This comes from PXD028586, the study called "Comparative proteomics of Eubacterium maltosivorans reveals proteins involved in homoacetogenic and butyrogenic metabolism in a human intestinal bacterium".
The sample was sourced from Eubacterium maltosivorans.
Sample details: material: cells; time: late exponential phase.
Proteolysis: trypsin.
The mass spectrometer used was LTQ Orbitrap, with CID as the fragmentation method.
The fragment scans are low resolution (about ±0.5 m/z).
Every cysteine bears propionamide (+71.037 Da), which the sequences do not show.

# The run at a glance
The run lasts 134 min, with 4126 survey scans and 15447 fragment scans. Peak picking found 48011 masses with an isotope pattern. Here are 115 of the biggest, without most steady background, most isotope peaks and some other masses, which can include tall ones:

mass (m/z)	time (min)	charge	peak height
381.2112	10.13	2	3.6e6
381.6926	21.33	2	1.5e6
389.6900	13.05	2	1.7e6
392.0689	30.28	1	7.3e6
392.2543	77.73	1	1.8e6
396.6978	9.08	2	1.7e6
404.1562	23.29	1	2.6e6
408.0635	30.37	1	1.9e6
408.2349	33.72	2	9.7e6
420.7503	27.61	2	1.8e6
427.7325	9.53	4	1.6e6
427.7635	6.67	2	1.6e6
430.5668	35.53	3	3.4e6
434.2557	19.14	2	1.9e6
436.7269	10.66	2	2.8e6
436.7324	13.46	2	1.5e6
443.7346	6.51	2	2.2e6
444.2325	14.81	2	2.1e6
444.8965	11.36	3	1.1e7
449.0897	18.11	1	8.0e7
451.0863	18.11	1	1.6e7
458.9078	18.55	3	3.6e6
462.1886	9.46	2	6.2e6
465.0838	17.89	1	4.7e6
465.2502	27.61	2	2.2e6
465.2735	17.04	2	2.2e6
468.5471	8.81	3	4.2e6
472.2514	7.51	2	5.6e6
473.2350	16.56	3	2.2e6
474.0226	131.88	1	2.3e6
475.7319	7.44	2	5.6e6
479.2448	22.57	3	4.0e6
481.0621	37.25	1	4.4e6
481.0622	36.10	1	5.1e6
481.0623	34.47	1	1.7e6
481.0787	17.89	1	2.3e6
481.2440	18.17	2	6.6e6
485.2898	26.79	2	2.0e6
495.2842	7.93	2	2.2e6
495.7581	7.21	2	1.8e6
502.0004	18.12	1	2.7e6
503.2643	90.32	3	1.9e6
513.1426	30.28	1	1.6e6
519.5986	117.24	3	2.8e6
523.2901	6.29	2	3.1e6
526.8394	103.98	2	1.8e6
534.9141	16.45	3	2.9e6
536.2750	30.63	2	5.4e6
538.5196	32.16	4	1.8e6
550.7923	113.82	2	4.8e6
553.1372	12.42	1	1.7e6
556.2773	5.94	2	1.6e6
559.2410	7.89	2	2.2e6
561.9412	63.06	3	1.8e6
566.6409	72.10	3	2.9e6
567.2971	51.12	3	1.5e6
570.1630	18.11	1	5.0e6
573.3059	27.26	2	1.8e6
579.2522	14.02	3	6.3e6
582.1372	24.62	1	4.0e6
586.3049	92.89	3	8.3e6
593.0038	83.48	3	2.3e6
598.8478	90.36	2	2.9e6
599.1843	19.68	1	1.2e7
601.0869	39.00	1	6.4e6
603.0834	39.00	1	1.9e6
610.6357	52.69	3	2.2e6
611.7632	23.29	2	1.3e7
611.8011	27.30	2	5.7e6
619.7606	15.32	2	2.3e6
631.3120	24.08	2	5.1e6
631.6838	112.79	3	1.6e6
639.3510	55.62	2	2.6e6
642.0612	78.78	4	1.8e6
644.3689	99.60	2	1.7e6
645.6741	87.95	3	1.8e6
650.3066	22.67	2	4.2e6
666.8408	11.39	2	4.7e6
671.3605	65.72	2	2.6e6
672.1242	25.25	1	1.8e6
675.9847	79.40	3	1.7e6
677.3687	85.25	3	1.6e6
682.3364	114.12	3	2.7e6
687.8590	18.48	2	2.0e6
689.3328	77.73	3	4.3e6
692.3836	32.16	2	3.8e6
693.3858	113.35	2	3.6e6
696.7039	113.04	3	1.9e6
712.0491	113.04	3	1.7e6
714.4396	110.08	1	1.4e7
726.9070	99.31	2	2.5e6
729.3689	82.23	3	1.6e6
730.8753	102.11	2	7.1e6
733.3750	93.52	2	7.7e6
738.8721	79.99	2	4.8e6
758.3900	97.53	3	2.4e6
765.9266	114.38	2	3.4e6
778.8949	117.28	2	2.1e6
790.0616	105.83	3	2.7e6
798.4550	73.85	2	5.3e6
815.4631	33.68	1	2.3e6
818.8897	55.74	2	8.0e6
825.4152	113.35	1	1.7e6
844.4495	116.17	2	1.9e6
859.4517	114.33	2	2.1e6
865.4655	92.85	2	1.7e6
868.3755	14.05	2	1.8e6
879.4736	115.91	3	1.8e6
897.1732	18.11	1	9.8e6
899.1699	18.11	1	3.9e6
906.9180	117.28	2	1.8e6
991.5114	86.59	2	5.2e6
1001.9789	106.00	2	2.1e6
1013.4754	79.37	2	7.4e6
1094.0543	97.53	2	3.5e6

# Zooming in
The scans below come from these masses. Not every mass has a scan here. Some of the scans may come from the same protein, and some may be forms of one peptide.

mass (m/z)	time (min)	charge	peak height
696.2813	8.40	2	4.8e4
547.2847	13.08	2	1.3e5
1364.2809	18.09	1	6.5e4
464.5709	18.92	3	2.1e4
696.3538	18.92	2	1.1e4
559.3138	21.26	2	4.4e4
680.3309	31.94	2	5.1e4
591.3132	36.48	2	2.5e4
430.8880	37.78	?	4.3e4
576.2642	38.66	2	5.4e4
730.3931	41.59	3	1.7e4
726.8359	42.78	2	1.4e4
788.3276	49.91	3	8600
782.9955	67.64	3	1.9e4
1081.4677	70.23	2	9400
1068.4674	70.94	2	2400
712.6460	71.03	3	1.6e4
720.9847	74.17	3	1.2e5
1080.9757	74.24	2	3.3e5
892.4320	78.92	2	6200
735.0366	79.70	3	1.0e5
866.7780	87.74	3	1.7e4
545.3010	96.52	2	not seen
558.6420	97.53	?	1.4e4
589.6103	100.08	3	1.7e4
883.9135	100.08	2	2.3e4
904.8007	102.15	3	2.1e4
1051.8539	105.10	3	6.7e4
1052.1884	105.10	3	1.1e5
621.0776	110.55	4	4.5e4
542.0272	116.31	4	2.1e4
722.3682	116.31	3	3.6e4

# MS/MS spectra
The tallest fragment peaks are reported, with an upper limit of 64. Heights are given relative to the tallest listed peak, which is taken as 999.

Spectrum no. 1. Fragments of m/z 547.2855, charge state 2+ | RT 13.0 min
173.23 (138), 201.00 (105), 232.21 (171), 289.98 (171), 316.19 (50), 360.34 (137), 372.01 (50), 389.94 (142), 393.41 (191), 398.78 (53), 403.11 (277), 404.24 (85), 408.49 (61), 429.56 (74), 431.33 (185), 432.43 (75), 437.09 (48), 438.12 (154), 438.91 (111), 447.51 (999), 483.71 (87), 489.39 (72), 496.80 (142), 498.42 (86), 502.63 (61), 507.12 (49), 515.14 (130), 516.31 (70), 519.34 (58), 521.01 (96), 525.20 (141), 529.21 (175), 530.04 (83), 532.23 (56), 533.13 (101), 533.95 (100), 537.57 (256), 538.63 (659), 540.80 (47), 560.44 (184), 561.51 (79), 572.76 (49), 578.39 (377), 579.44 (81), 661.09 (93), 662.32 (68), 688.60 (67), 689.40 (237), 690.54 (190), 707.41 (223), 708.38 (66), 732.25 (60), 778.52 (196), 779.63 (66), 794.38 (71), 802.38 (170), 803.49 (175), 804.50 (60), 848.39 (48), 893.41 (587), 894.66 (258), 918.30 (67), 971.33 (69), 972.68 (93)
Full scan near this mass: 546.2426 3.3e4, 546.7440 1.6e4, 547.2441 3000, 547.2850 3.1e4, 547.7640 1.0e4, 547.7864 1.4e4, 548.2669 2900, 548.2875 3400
Hits:
1. TVDAEGKFAR, confident
Assignments:
y8++ 447.51
parent-H2O++ 538.63
y8+ 893.41
y5+ 578.39
y6-H2O+ 689.40
y6+ 707.41
y7+ 778.52
y3+ 393.41
y5++ 289.98
y7++ 389.94
y9++ 496.80
a2+ 173.23
b2+ 201.00
y5+ iso1 579.44
y6+ iso1 708.38
y7+ iso1 779.63
b3+ 316.19
b8+ 848.39

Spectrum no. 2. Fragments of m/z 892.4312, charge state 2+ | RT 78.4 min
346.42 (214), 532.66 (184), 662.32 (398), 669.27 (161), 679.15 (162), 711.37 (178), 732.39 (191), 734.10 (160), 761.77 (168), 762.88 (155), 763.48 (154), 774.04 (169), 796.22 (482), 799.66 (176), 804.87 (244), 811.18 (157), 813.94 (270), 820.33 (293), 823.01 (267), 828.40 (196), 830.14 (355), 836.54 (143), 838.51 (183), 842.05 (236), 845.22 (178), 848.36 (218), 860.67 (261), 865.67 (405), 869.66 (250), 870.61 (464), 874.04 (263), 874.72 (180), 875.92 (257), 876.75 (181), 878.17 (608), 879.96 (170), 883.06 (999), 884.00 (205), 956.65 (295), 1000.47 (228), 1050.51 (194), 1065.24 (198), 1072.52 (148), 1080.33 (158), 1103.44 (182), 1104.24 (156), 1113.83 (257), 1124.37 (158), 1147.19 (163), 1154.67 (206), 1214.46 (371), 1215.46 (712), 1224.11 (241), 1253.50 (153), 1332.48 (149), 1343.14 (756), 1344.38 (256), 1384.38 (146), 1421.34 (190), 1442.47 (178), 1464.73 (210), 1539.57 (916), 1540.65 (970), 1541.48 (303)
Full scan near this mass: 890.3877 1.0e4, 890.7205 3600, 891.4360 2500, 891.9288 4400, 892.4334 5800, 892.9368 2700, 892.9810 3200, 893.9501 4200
Hits:
1. GVYTMQFSHYEPVPK as its M+1 isotope, possible
2. GVYTMQ(deam)FSHYEPVPK, unlikely
Assignments, taking the likeliest candidate:
parent-H2O++ 883.06
b13+ iso1 1540.65
b13+ 1539.57
b6-H2O+ 662.32
b10+ 1214.46
y8+ 956.65
y13++ 813.94
y6+ 732.39
y9+ 1103.44

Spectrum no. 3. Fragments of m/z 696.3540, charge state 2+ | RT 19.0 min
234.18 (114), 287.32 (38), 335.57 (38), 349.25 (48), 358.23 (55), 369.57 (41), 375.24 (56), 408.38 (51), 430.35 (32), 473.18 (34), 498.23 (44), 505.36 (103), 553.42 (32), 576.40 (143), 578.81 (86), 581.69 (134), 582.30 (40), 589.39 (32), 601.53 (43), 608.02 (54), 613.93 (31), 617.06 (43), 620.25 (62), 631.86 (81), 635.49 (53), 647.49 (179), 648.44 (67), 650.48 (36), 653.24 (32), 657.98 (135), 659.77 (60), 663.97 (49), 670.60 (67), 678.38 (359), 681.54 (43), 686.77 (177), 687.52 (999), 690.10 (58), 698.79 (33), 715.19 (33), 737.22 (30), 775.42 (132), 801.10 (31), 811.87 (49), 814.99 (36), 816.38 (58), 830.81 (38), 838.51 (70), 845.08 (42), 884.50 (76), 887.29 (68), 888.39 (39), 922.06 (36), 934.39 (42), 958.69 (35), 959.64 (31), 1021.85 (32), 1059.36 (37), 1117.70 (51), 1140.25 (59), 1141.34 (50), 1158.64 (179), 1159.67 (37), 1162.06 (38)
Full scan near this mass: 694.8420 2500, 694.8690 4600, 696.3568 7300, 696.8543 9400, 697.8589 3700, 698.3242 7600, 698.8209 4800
Hits:
1. ETSDALKAAGVDSK, confident
Assignments:
parent-H2O++ 687.52
y7+ 647.49
b12+ 1158.64
y6+ 576.40
y12++ 581.69
y8+ 775.42
y2+ 234.18
y5+ 505.36
y13++ 631.86
y7+ iso1 648.44
b8+ 816.38
y3+ 349.25
b12+ iso1 1159.67
y4-H2O+ 430.35
a6+ 589.39

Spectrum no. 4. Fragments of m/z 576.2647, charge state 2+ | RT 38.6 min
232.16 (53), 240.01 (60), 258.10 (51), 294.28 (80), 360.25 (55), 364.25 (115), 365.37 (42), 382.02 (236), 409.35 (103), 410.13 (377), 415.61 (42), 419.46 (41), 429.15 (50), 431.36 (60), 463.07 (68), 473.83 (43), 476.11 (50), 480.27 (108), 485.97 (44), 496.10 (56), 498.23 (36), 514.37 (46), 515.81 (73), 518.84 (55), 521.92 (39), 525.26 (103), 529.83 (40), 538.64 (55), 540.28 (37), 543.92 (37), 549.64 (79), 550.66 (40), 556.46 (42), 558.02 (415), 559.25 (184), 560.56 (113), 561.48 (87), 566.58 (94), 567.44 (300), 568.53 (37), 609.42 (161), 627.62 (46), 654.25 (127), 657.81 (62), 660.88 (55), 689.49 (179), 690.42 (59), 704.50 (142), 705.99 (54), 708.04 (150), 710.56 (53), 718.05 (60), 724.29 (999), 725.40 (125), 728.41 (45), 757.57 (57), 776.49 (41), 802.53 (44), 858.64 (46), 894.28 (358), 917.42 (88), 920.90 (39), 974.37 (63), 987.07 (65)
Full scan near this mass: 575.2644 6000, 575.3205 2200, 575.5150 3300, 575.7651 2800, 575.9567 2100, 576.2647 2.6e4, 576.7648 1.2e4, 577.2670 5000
Hits:
1. EQGIDEADFK, confident
Assignments:
y6+ 724.29
b4-H2O+ 410.13
y8+ 894.28
parent-H2O++ 567.44
y5+ 609.42
b6-H2O+ 654.25
y4+ 480.27
y3+ 409.35
b5-H2O+ 525.26
y2+ 294.28
b2-H2O+ 240.01
b2+ 258.10

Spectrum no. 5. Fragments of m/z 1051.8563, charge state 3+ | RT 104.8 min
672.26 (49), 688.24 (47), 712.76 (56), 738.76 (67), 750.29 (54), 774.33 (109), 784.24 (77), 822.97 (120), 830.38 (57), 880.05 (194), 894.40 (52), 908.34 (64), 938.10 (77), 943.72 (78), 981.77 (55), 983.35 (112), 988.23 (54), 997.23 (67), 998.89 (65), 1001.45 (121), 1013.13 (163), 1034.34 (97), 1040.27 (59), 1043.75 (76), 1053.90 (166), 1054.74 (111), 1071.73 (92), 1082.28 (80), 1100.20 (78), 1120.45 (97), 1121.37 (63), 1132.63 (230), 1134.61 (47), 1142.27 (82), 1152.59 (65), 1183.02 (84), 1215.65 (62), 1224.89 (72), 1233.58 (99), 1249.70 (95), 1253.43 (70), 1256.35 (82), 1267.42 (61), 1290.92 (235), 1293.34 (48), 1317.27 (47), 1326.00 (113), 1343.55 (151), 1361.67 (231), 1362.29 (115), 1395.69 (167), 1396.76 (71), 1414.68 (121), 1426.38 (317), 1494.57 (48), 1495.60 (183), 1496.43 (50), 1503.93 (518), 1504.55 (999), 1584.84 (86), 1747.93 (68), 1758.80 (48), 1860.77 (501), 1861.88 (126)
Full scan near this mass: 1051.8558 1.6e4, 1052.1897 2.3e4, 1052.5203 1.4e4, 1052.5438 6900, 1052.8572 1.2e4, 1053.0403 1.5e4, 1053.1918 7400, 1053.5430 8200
Hits:
1. LIIGGNPVTKEACEYVGADDFTTNAAEGVK, confident
Assignments:
b29++ 1504.55
b27++ 1426.38
b24++ 1290.92
b26++ 1361.67
b21++ 1132.63
b16++ 880.05
b29-H2O++ or b29-NH3++ 1495.60
y14+ 1395.69
b19++ 1001.45
b25++ 1326.00
b23++ 1233.58
y12-H2O+ 1249.70
b22++ 1183.02
y14+ iso1 1396.76
y11+ 1152.59
y12+ 1267.42
b16+ 1758.80
y15+ 1494.57
y11-H2O+ 1134.61
y7+ 688.24
b25-H2O++ 1317.27

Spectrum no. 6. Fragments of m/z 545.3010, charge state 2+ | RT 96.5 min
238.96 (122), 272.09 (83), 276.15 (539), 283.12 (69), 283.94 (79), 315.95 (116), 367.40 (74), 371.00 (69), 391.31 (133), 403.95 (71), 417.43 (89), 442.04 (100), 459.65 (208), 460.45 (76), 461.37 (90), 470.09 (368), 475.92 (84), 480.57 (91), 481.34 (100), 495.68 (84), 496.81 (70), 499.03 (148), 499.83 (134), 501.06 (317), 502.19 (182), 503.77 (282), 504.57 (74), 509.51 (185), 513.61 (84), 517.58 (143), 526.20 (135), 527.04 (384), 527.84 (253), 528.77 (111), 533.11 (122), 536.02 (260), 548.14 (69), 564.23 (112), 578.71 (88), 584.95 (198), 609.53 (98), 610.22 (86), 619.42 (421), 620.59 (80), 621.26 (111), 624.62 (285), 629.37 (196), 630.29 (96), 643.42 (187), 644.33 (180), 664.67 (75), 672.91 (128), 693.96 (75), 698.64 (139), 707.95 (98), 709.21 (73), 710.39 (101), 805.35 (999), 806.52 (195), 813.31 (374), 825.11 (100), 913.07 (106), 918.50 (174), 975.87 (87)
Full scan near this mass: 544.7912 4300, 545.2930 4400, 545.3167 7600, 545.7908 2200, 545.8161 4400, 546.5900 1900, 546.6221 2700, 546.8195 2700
Hits:
1. LALPAYAGGEK, possible
Assignments:
y2+ 276.15
b6+ 629.37
b6+ iso1 630.29
y5+ 461.37
a4+ 367.40

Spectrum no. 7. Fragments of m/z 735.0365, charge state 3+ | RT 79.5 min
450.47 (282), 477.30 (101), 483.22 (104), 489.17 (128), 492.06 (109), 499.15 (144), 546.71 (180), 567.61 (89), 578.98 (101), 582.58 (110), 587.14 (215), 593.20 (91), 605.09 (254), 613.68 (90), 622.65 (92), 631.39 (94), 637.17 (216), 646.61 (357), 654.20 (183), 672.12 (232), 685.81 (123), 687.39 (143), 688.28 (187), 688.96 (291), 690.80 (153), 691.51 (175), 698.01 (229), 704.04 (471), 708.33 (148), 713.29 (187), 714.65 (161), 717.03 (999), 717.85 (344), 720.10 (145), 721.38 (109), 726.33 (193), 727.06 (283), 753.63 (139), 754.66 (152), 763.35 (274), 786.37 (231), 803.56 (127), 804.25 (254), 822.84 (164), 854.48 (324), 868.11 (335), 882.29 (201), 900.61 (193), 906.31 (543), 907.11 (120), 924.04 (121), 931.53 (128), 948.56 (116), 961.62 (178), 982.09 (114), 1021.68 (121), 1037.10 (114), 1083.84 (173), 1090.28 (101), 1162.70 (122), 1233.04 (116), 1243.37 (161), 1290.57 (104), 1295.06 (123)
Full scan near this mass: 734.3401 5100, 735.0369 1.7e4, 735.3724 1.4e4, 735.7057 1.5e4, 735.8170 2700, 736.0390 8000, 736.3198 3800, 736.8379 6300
Hits: no peptide assigned

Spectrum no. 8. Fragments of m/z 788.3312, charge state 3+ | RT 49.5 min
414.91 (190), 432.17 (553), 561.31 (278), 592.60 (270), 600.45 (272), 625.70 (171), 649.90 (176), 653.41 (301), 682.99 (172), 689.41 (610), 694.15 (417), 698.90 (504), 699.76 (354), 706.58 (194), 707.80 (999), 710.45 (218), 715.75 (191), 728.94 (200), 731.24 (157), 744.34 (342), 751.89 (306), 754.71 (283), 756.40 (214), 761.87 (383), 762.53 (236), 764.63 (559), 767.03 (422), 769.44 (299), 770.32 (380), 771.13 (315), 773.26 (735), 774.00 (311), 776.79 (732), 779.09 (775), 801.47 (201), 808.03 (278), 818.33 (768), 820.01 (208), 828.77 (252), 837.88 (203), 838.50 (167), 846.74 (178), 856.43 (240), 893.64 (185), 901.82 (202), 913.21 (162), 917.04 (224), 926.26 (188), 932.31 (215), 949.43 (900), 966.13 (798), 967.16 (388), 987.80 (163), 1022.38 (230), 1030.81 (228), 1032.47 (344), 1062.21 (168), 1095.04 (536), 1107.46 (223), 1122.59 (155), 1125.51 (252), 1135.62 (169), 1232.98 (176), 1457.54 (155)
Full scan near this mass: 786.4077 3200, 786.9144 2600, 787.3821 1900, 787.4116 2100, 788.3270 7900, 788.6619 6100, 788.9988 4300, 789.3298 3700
Hits:
1. IGETHDGGAQM(ox)DWMEQEQER, confident
Assignments:
b13++ 707.80
y7+ 949.43
b17++ or b10+ 966.13
y6+ 818.33
b14++ 773.26
y5+ 689.41
y3+ 432.17
b19++ 1095.04
b13-H2O++ or y10++ 698.90
y17++ 1032.47
b6+ 653.41
y4+ 561.31
b15-H2O++ 828.77
y19++ 1125.51
b18++ 1030.81
b7+ 710.45
y7-NH3+ 932.31
b15++ 837.88
b16++ 901.82
y9++ 625.70
y8+ 1135.62
y15++ 913.21

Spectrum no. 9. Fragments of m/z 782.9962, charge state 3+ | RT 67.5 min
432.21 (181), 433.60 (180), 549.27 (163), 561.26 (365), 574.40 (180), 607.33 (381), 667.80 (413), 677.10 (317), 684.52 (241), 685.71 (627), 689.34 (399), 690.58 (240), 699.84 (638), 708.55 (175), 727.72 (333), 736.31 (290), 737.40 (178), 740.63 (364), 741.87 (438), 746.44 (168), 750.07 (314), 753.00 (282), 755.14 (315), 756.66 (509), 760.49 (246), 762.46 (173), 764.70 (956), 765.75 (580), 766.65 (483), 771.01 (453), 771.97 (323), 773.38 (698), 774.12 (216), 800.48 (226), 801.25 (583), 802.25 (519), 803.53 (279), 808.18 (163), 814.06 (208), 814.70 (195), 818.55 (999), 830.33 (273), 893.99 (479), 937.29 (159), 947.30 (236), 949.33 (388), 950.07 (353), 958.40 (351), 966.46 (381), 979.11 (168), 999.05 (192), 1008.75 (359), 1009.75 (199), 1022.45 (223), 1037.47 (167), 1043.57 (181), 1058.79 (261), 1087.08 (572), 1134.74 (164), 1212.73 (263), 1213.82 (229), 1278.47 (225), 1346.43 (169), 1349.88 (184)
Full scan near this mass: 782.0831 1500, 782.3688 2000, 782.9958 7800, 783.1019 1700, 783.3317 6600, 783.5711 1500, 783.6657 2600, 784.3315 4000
Relative to scan 8, the neutral mass is about 16.00 Da lighter. The peaks in common include that scan's y3+, y4+, y5+, y6+ and y7+. Moved by the same mass, divided by the ion's charge: scan 8's b13++ to 699.84, b16++ to 893.99, b18++ to 1022.45, b19++ to 1087.08.
Hits:
1. IGETHDGGAQMDWMEQEQER, confident
Assignments:
y6+ 818.55
b13++ 699.84
b19++ 1087.08
b16++ 893.99
y5+ 689.34
y7+ 949.33
b10+ 966.46
y4+ 561.26
b17++ 958.40
y11++ 755.14
b18++ 1022.45
y3+ 432.21
y11-H2O++ 746.44
b11++ 549.27

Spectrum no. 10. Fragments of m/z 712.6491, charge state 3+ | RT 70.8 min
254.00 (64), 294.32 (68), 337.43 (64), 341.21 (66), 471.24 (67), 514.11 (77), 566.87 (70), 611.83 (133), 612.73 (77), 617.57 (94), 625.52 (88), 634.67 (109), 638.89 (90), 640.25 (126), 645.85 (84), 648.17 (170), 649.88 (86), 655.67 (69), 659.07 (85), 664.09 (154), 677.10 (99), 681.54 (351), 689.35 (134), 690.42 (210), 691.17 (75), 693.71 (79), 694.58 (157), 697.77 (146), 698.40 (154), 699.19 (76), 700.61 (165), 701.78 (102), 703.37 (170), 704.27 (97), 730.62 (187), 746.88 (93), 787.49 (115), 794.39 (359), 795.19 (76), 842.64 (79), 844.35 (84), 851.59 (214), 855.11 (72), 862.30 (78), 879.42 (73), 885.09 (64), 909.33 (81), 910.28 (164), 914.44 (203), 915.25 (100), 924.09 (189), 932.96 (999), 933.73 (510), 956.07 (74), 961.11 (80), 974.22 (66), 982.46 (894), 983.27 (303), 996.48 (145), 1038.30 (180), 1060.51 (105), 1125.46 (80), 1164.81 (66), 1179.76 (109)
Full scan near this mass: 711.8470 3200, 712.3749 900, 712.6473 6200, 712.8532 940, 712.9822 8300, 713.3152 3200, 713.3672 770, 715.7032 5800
Hits:
1. ATVYDGSYHEVDSSEMAFK, probable
Assignments:
y16++ 932.96
y17++ 982.46
y15++ 851.59
y8+ 914.44
y16-H2O++ 924.09
y9-NH3+ 996.48
y18+++ 689.35
b11++ 611.83
y11++ 640.25
y8+ iso1 915.25
y5+ 625.52
y10-NH3+ 1125.46
y2+ 294.32
b3-H2O+ 254.00

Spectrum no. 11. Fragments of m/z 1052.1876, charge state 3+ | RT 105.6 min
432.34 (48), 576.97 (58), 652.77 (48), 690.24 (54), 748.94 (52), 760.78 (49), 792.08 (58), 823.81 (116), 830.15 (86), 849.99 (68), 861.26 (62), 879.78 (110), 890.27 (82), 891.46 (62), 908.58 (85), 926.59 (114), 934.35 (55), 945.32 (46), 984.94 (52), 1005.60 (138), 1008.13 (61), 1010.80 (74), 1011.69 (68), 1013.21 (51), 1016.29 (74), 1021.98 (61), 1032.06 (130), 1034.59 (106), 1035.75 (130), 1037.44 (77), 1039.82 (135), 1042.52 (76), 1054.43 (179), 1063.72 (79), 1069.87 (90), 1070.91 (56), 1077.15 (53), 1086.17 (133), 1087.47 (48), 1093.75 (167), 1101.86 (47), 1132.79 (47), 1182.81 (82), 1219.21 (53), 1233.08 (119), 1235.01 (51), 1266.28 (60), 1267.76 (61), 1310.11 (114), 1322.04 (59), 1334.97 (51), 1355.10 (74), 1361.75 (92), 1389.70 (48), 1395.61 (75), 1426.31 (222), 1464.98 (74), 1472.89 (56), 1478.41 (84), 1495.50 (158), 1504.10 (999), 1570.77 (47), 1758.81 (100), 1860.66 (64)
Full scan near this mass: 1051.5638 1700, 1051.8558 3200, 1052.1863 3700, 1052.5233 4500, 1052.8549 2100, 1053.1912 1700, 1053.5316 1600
Hits:
1. LIIGGNPVTKEACEYVGADDFTTNAAEGVK as its M+1 isotope, probable
Assignments:
b29++ 1504.10
b27++ 1426.31
b29-H2O++ 1495.50
b16++ 879.78
b16+ 1758.81
b26++ 1361.75
b17++ 908.58
y9+ 890.27
y10+ 1037.44
y14+ 1395.61
y12+ 1267.76
y11++ 576.97
b14++ 748.94
y4+ 432.34
b21++ 1132.79

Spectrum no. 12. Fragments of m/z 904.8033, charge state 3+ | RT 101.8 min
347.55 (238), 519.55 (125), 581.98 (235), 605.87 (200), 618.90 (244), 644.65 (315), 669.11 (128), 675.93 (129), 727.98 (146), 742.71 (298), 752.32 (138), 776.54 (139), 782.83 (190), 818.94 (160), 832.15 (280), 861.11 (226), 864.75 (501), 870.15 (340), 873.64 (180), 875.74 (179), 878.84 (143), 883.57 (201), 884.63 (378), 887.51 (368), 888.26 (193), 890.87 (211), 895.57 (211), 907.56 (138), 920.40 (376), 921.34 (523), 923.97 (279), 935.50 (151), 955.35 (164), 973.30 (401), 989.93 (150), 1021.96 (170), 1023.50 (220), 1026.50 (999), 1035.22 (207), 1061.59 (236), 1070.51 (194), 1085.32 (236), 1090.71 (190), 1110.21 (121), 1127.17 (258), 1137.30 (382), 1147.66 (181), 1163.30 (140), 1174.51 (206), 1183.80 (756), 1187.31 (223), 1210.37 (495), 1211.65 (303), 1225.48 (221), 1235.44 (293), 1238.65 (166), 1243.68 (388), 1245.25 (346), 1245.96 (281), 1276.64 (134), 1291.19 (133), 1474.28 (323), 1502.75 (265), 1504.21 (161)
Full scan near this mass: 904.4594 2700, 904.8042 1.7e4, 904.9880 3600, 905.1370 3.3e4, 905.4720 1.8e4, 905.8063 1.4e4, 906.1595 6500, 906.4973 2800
Hits:
1. IIAEYQTHEGDTGSPEVQIAILTAR, likely
Assignments:
b22++ 1183.80
b16++ 864.75
y23++ 1243.68
y6+ 644.65
b14+ 1502.75
b21++ 1127.17
y3+ 347.55
b23-H2O++ 1225.48
b19++ 1035.22
b20++ 1070.51
b14++ 752.32
y13-H2O++ 669.11

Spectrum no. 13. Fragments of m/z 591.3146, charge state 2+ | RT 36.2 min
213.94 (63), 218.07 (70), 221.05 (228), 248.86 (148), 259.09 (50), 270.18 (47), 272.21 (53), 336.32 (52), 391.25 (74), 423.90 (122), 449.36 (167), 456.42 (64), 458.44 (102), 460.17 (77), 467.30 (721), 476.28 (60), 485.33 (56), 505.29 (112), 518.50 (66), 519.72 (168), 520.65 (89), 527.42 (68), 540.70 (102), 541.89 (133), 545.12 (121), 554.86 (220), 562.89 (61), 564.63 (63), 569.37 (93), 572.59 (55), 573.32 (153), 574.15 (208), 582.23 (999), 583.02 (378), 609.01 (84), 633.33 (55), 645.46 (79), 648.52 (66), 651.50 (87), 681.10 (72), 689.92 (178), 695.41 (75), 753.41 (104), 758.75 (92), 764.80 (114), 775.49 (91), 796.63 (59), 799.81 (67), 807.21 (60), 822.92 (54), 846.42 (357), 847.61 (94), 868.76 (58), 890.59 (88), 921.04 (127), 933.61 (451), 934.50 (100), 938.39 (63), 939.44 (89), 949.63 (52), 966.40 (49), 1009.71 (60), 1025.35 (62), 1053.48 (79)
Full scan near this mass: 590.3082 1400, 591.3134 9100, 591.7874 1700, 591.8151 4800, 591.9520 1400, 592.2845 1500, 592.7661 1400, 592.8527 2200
Hits:
1. TFSPTEKFPK, confident
Assignments:
parent-H2O++ 582.23
y8++ 467.30
y8+ 933.61
y7+ 846.42
a2+ 221.05
y7++ 423.90
y8-H2O++ 458.44
y8+ iso1 934.50
y7+ iso1 847.61
b6-H2O+ 645.46
y3+ 391.25
y5+ 648.52
b8+ 938.39
b3+ 336.32

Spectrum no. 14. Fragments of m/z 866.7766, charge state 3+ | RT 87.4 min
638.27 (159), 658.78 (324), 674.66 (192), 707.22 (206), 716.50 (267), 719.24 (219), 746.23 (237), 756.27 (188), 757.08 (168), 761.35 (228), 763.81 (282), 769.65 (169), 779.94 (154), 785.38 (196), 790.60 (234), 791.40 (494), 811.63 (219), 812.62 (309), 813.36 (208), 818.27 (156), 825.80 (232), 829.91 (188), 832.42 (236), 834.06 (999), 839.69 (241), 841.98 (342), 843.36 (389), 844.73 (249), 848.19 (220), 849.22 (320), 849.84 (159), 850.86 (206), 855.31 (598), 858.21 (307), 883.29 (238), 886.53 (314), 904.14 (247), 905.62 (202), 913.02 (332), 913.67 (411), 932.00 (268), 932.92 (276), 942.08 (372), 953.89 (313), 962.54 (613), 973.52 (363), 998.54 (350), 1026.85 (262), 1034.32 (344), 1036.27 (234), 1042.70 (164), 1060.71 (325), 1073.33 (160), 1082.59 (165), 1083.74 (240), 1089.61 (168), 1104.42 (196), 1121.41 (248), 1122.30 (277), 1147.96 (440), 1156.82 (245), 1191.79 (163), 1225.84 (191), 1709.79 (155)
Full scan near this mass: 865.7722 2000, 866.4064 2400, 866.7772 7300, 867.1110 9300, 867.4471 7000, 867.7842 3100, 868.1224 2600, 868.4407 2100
Hits:
1. VGEANGFVSAPVHSSVSGTVIAVEER, confident
Assignments:
y16++ or y25+++ 834.06
y19++ 962.54
b24++ 1147.96
b20++ 942.08
y9+ 973.52
b21++ 998.54
b22++ 1034.32
b18++ 841.98
y18++ 913.02
y10+ 1060.71
y6+ 716.50
b23++ 1083.74
y20++ 1036.27
b17++ 813.36
y15++ 785.38
y10-H2O+ 1042.70

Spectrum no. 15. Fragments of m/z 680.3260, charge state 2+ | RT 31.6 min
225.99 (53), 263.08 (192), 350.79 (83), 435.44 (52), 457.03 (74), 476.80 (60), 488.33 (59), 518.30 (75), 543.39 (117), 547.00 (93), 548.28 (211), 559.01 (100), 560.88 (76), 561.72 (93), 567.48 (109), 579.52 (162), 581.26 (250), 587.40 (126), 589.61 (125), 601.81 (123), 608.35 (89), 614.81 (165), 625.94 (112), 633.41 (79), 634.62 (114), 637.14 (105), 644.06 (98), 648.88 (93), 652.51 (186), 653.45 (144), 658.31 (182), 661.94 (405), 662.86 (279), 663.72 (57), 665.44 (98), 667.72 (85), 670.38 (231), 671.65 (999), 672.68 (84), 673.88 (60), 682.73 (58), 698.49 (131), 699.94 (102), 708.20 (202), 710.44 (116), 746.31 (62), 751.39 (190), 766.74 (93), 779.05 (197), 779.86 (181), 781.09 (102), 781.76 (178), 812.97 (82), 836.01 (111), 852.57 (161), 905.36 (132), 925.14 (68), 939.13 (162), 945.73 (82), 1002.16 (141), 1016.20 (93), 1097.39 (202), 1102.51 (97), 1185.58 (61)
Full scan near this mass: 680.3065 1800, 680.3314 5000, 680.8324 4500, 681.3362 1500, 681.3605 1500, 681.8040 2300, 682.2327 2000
Hits:
1. VYSGTAEAGSYVR, confident
Assignments:
parent-H2O++ 671.65
y5+ 581.26
y11+ 1097.39
b7+ 708.20
b2+ 263.08
y6+ 652.51
y8+ 852.57
b10-H2O+ 905.36
b12+ 1185.58

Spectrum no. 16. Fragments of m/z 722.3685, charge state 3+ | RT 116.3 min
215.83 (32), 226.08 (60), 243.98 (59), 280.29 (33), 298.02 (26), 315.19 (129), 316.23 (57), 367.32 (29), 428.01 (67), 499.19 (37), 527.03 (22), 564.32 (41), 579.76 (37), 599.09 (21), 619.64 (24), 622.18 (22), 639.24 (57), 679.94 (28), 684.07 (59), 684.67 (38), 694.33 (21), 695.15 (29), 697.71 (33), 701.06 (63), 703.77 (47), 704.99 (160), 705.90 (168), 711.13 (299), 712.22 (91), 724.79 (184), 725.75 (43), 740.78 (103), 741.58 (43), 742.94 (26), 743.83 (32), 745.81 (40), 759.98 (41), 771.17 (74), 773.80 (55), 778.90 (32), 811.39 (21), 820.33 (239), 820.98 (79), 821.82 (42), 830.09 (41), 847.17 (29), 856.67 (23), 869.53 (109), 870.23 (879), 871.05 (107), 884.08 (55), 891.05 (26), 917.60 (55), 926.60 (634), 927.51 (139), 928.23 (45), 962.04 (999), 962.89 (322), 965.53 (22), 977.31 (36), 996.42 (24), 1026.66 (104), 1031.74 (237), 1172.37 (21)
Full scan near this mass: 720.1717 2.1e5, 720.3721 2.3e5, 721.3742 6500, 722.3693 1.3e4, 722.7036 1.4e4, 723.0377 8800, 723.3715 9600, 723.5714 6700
Hits:
1. NEALVDEAVALMKDEYAKR, probable
Assignments:
y14++ 820.33
b3+ 315.19
y15++ 869.53
b7+ 771.17
b4+ 428.01
b2+ 243.98
y12++ 697.71
b3-NH3+ 298.02
b5+ 527.03

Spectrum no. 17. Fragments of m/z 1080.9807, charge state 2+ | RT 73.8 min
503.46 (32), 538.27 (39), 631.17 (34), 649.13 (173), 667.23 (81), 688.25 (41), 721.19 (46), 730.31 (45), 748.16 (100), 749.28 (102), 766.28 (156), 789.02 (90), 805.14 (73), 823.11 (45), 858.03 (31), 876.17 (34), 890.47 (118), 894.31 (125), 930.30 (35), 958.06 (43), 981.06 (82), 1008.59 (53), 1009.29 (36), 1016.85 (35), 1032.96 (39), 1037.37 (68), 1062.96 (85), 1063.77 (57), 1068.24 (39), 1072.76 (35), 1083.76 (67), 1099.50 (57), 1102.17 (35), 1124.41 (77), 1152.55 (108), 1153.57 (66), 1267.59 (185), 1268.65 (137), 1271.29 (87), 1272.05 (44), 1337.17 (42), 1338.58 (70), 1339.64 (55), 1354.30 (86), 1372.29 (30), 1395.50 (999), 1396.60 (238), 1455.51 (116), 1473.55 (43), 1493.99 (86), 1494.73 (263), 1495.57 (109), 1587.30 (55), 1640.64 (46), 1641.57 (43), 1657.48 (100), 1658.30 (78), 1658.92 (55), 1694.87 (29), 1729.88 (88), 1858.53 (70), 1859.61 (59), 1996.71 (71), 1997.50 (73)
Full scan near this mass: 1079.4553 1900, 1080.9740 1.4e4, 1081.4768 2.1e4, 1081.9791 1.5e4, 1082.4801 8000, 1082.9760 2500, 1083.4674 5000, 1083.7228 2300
Against scan 5, this peptide measures about 992.60 Da lighter. Recurring here: that scan's y7+, y11+, y12+, y14+ and y15+. Moved by the same mass: that scan's b16+ to 766.28 (b6+ here).
Hits:
1. EACEYVGADDFTTNAAEGVK, confident
Assignments:
y14+ 1395.50
y15+ 1494.73
y14+ iso1 1396.60
y12+ 1267.59
b5-H2O+ 649.13
b6+ 766.28
y12+ iso1 1268.65
b8+ 894.31
y9+ 890.47
b13-H2O+ 1455.51
y15+ iso1 1495.57
y11+ 1152.55
b6-NH3+ 749.28
y15++ or b6-H2O+ 748.16
b16+ 1729.88
y18++ 981.06
b5+ 667.23
b10+ 1124.41
b19-H2O+ 1996.71
y13+ 1338.58
y10+ 1037.37
y11+ iso1 1153.57
y13+ iso1 1339.64
b13+ 1473.55
y7+ 688.25
b9+ 1009.29
y5+ 503.46

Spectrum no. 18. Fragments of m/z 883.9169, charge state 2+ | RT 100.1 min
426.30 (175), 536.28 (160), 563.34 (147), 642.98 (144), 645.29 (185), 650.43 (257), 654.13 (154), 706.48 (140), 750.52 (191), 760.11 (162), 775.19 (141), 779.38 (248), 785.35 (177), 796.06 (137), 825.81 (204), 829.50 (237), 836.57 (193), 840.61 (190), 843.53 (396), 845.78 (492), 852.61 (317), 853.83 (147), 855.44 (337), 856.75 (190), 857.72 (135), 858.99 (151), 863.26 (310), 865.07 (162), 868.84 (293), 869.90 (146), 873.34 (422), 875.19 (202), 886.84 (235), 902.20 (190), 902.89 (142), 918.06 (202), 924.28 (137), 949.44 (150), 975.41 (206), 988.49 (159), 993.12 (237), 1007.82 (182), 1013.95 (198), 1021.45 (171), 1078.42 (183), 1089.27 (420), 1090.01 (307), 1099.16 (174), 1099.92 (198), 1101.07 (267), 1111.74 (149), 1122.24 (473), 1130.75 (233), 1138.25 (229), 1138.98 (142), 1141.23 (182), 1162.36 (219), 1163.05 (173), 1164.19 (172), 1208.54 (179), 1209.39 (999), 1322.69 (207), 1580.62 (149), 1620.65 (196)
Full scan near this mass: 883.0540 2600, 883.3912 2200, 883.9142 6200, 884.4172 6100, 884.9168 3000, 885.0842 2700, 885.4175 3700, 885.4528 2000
Hits:
1. MLEALSEVDENLM(ox)EK, confident
Assignments:
y10+ 1209.39
y9+ 1122.24
b8+ 873.34
b8-H2O+ 855.44
y5+ 650.43
y6+ 779.38
y8+ 993.12
y11+ 1322.69
y8-H2O+ 975.41
b14+ 1620.65
b6+ 645.29
y4+ 536.28
b9+ 988.49

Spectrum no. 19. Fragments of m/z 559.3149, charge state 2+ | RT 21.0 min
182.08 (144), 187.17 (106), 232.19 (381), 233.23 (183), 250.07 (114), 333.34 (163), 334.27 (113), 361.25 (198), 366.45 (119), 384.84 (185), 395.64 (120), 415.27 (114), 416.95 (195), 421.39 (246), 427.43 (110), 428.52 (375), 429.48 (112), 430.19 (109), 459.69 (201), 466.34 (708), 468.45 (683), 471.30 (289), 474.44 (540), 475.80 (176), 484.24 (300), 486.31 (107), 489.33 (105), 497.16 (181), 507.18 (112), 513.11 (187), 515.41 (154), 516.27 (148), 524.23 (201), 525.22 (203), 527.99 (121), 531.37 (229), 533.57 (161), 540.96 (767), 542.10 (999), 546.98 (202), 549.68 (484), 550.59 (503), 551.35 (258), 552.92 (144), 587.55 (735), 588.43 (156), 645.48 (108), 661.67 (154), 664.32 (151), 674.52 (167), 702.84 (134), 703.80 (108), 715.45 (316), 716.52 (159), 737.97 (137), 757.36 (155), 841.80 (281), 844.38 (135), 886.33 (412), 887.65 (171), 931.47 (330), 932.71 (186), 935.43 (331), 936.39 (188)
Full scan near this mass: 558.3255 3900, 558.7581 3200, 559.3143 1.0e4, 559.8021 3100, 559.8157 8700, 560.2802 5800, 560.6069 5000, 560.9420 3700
Hits:
1. SVSEKIIEGR, confident
Assignments:
y5+ 587.55
y8++ 466.34
y4+ 474.44
parent-H2O++ 550.59
b8+ 886.33
y2+ 232.19
y8+ 931.47
y6+ 715.45
b5+ 531.37
y3+ 361.25
y6+ iso1 716.52
y5+ iso1 588.43
b7+ 757.36
y7+ 844.38
b2+ 187.17

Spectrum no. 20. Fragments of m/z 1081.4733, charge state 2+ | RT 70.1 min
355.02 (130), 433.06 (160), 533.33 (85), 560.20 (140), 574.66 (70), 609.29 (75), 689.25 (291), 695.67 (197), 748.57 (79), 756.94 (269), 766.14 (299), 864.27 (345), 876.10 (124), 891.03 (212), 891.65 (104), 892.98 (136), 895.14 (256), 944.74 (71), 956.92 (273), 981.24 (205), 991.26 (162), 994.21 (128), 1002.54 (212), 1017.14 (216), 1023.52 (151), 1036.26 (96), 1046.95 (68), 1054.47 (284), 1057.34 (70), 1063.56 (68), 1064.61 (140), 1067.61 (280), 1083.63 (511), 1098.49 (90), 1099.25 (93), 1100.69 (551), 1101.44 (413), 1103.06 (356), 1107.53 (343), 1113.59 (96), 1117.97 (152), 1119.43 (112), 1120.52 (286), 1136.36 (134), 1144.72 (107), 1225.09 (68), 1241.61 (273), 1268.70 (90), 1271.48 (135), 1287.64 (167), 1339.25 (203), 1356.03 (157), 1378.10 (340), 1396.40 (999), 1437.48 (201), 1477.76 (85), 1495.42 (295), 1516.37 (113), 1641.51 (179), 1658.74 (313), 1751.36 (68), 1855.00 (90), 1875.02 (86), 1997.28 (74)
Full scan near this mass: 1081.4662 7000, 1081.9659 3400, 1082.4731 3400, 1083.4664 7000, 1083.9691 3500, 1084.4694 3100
Hits:
1. EACEYVGADDFTTN(deam)AAEGVK, probable
Assignments:
y14+ 1396.40
y16+ 1658.74
b6+ 766.14
y15+ 1495.42
y7+ 689.25
y19++ 1017.14
y9+ 891.03
a9+ or y18++ 981.24
y13+ 1339.25
b15-H2O+ or y16-NH3+ 1641.51
b9-H2O+ 991.26
b11+ 1271.48
y11-NH3+ 1136.36
b8-H2O+ 876.10
y15++ 748.57

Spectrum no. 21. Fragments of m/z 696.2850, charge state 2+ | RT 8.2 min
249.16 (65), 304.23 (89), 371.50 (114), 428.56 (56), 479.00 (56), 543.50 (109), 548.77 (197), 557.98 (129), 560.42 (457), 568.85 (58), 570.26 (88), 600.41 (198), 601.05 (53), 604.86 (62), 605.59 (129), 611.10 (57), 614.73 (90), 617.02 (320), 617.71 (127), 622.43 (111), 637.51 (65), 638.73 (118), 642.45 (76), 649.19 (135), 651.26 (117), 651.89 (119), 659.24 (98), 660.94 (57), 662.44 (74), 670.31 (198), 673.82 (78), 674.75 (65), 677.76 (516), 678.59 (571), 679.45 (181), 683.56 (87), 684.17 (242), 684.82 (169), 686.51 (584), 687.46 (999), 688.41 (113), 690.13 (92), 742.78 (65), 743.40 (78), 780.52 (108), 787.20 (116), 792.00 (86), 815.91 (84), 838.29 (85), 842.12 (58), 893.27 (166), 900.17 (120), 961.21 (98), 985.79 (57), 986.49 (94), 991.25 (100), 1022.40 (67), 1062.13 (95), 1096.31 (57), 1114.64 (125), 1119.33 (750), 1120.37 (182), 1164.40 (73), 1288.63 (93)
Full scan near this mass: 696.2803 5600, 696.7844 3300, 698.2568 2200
Hits:
1. GTNPETDEEDER, confident
Assignments:
parent-H2O++ 687.46
y9+ 1119.33
y9++ 560.42
y10++ 617.02
b6+ 600.41
y9+ iso1 1120.37
y7+ 893.27
y2+ 304.23
y8+ 1022.40

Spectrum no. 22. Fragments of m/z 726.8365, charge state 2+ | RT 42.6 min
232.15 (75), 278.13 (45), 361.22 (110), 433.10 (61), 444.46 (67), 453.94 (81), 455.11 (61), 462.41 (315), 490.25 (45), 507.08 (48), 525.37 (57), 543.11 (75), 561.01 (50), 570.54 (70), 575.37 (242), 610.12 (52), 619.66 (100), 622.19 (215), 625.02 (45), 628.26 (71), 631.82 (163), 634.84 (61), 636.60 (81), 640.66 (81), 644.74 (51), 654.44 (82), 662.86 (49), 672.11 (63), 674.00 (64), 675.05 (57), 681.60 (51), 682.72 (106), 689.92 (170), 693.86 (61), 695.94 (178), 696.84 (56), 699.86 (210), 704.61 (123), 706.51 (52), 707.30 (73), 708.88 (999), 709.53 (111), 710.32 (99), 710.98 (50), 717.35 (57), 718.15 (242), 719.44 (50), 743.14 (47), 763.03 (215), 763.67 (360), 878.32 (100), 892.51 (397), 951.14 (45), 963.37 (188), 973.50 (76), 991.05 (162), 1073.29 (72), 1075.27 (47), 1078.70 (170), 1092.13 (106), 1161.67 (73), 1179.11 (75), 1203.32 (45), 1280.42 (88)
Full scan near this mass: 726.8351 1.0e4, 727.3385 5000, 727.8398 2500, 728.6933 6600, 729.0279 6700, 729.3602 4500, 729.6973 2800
Hits:
1. ATTTDAEGMITEGR, confident
Assignments:
y8+ 892.51
y7+ 763.67
y4+ 462.41
y5+ 575.37
y9+ 963.37
y12-H2O++ 631.82
y3+ 361.22
b9+ 878.32
y12+ 1280.42
y12++ 640.66
b10-H2O+ 973.50
b6-H2O+ 543.11
y2+ 232.15
b7-H2O+ 672.11
y6+ 706.51
b5+ 490.25

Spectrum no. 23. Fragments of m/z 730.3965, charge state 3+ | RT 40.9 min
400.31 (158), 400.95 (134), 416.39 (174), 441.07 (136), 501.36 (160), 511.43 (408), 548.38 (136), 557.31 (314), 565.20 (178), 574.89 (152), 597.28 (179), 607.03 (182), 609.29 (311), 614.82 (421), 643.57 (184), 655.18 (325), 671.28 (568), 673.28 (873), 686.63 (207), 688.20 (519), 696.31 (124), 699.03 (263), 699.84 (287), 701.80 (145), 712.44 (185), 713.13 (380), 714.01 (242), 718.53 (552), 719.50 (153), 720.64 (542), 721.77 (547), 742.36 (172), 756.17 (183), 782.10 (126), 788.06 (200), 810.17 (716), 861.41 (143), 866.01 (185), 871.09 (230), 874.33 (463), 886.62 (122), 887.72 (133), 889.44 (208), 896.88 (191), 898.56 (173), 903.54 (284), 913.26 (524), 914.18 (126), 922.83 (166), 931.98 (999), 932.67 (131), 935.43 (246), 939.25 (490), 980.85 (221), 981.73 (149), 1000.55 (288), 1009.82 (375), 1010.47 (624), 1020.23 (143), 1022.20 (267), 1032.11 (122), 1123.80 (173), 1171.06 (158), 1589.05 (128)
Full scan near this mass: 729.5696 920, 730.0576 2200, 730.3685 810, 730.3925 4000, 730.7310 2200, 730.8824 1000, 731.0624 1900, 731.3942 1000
Hits:
1. AVGVDKGYIGVESNKPNAIEK as its M+1 isotope, confident
Assignments:
y17++ 931.98
y19+++ 673.28
y15++ 810.17
y6+ 671.28
y8+ 913.26
y16++ 874.33
y11++ 614.82
y19++ 1009.82
b7-H2O+ 609.29
y9+ 1000.55
y13++ 699.84
b9+ 903.54
y18++ 980.85
y12++ 643.57
y10++ 565.20
y7++ 400.31
y8+ iso1 914.18

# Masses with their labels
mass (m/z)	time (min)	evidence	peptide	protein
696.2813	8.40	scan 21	GTNPETDEEDER	fusA
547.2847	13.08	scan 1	TVDAEGKFAR	fusA
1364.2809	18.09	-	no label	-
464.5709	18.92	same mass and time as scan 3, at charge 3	ETSDALKAAGVDSK	Cobalamin-binding protein (A0A4P9CD54)
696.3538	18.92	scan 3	ETSDALKAAGVDSK	Cobalamin-binding protein (A0A4P9CD54)
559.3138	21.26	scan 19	SVSEKIIEGR	fusA
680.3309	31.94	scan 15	VYSGTAEAGSYVR	fusA
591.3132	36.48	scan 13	TFSPTEKFPK	efp
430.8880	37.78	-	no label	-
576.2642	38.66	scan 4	EQGIDEADFK	Butanol dehydrogenase (A0A4P9CB95)
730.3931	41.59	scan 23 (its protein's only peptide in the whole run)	AVGVDKGYIGVESNKPNAIEK as its M+1 isotope	rnfC (rests on one peptide)
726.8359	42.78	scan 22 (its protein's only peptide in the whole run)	ATTTDAEGMITEGR	fsa (rests on one peptide)
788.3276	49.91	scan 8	IGETHDGGAQM(ox)DWMEQEQER	fusA
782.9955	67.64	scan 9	IGETHDGGAQMDWMEQEQER	fusA
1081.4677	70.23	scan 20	EACEYVGADDFTTN(deam)AAEGVK	Cobalamin-binding protein (A0A4P9CD54)
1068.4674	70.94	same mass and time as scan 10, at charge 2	ATVYDGSYHEVDSSEMAFK	fusA
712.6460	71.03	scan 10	ATVYDGSYHEVDSSEMAFK	fusA
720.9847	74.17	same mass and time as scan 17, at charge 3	EACEYVGADDFTTNAAEGVK	Cobalamin-binding protein (A0A4P9CD54)
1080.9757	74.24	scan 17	EACEYVGADDFTTNAAEGVK	Cobalamin-binding protein (A0A4P9CD54)
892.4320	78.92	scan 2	GVYTMQFSHYEPVPK as its M+1 isotope (uncertain)	fusA, if the peptide is right
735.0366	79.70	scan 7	no label	-
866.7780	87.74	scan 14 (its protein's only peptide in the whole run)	VGEANGFVSAPVHSSVSGTVIAVEER	rnfC (rests on one peptide)
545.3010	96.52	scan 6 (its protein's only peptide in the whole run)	LALPAYAGGEK (uncertain)	Fibronectin type III domain-containing protein (A0A4P9C7D8), if the peptide is right (rests on one peptide)
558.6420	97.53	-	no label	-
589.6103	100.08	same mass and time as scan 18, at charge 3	MLEALSEVDENLM(ox)EK	fusA
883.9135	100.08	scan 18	MLEALSEVDENLM(ox)EK	fusA
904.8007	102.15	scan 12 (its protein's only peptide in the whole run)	IIAEYQTHEGDTGSPEVQIAILTAR (uncertain)	rpsO, if the peptide is right (rests on one peptide)
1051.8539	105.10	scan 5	LIIGGNPVTKEACEYVGADDFTTNAAEGVK	Cobalamin-binding protein (A0A4P9CD54)
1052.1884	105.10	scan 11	LIIGGNPVTKEACEYVGADDFTTNAAEGVK as its M+1 isotope	Cobalamin-binding protein (A0A4P9CD54)
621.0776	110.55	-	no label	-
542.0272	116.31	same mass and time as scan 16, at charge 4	NEALVDEAVALMKDEYAKR	Phosphoglycolate phosphatase (A0A4P9CAL7)
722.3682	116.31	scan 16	NEALVDEAVALMKDEYAKR	Phosphoglycolate phosphatase (A0A4P9CAL7)

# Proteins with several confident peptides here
- Scans 1, 8, 9, 10, 15, 18, 19 and 21: 7 peptides of Elongation factor G (fusA, A0A4P9C8N5). These scans cover residues 40-59, 214-228, 289-300, 329-341, 488-497, 563-581 and 680-689 of its 691 residues. Scan 2 may belong here too.
- Scans 3, 5, 11, 17 and 20: 3 peptides of Cobalamin-binding protein (CPZ25_011080, A0A4P9CD54). These scans cover residues 160-203 of its 210 residues.
- Scans 14 and 23: 2 peptides of Ion-translocating oxidoreductase complex subunit C (rnfC, A0A4P9C7T1). These scans cover residues 65-90 and 198-218 of its 446 residues.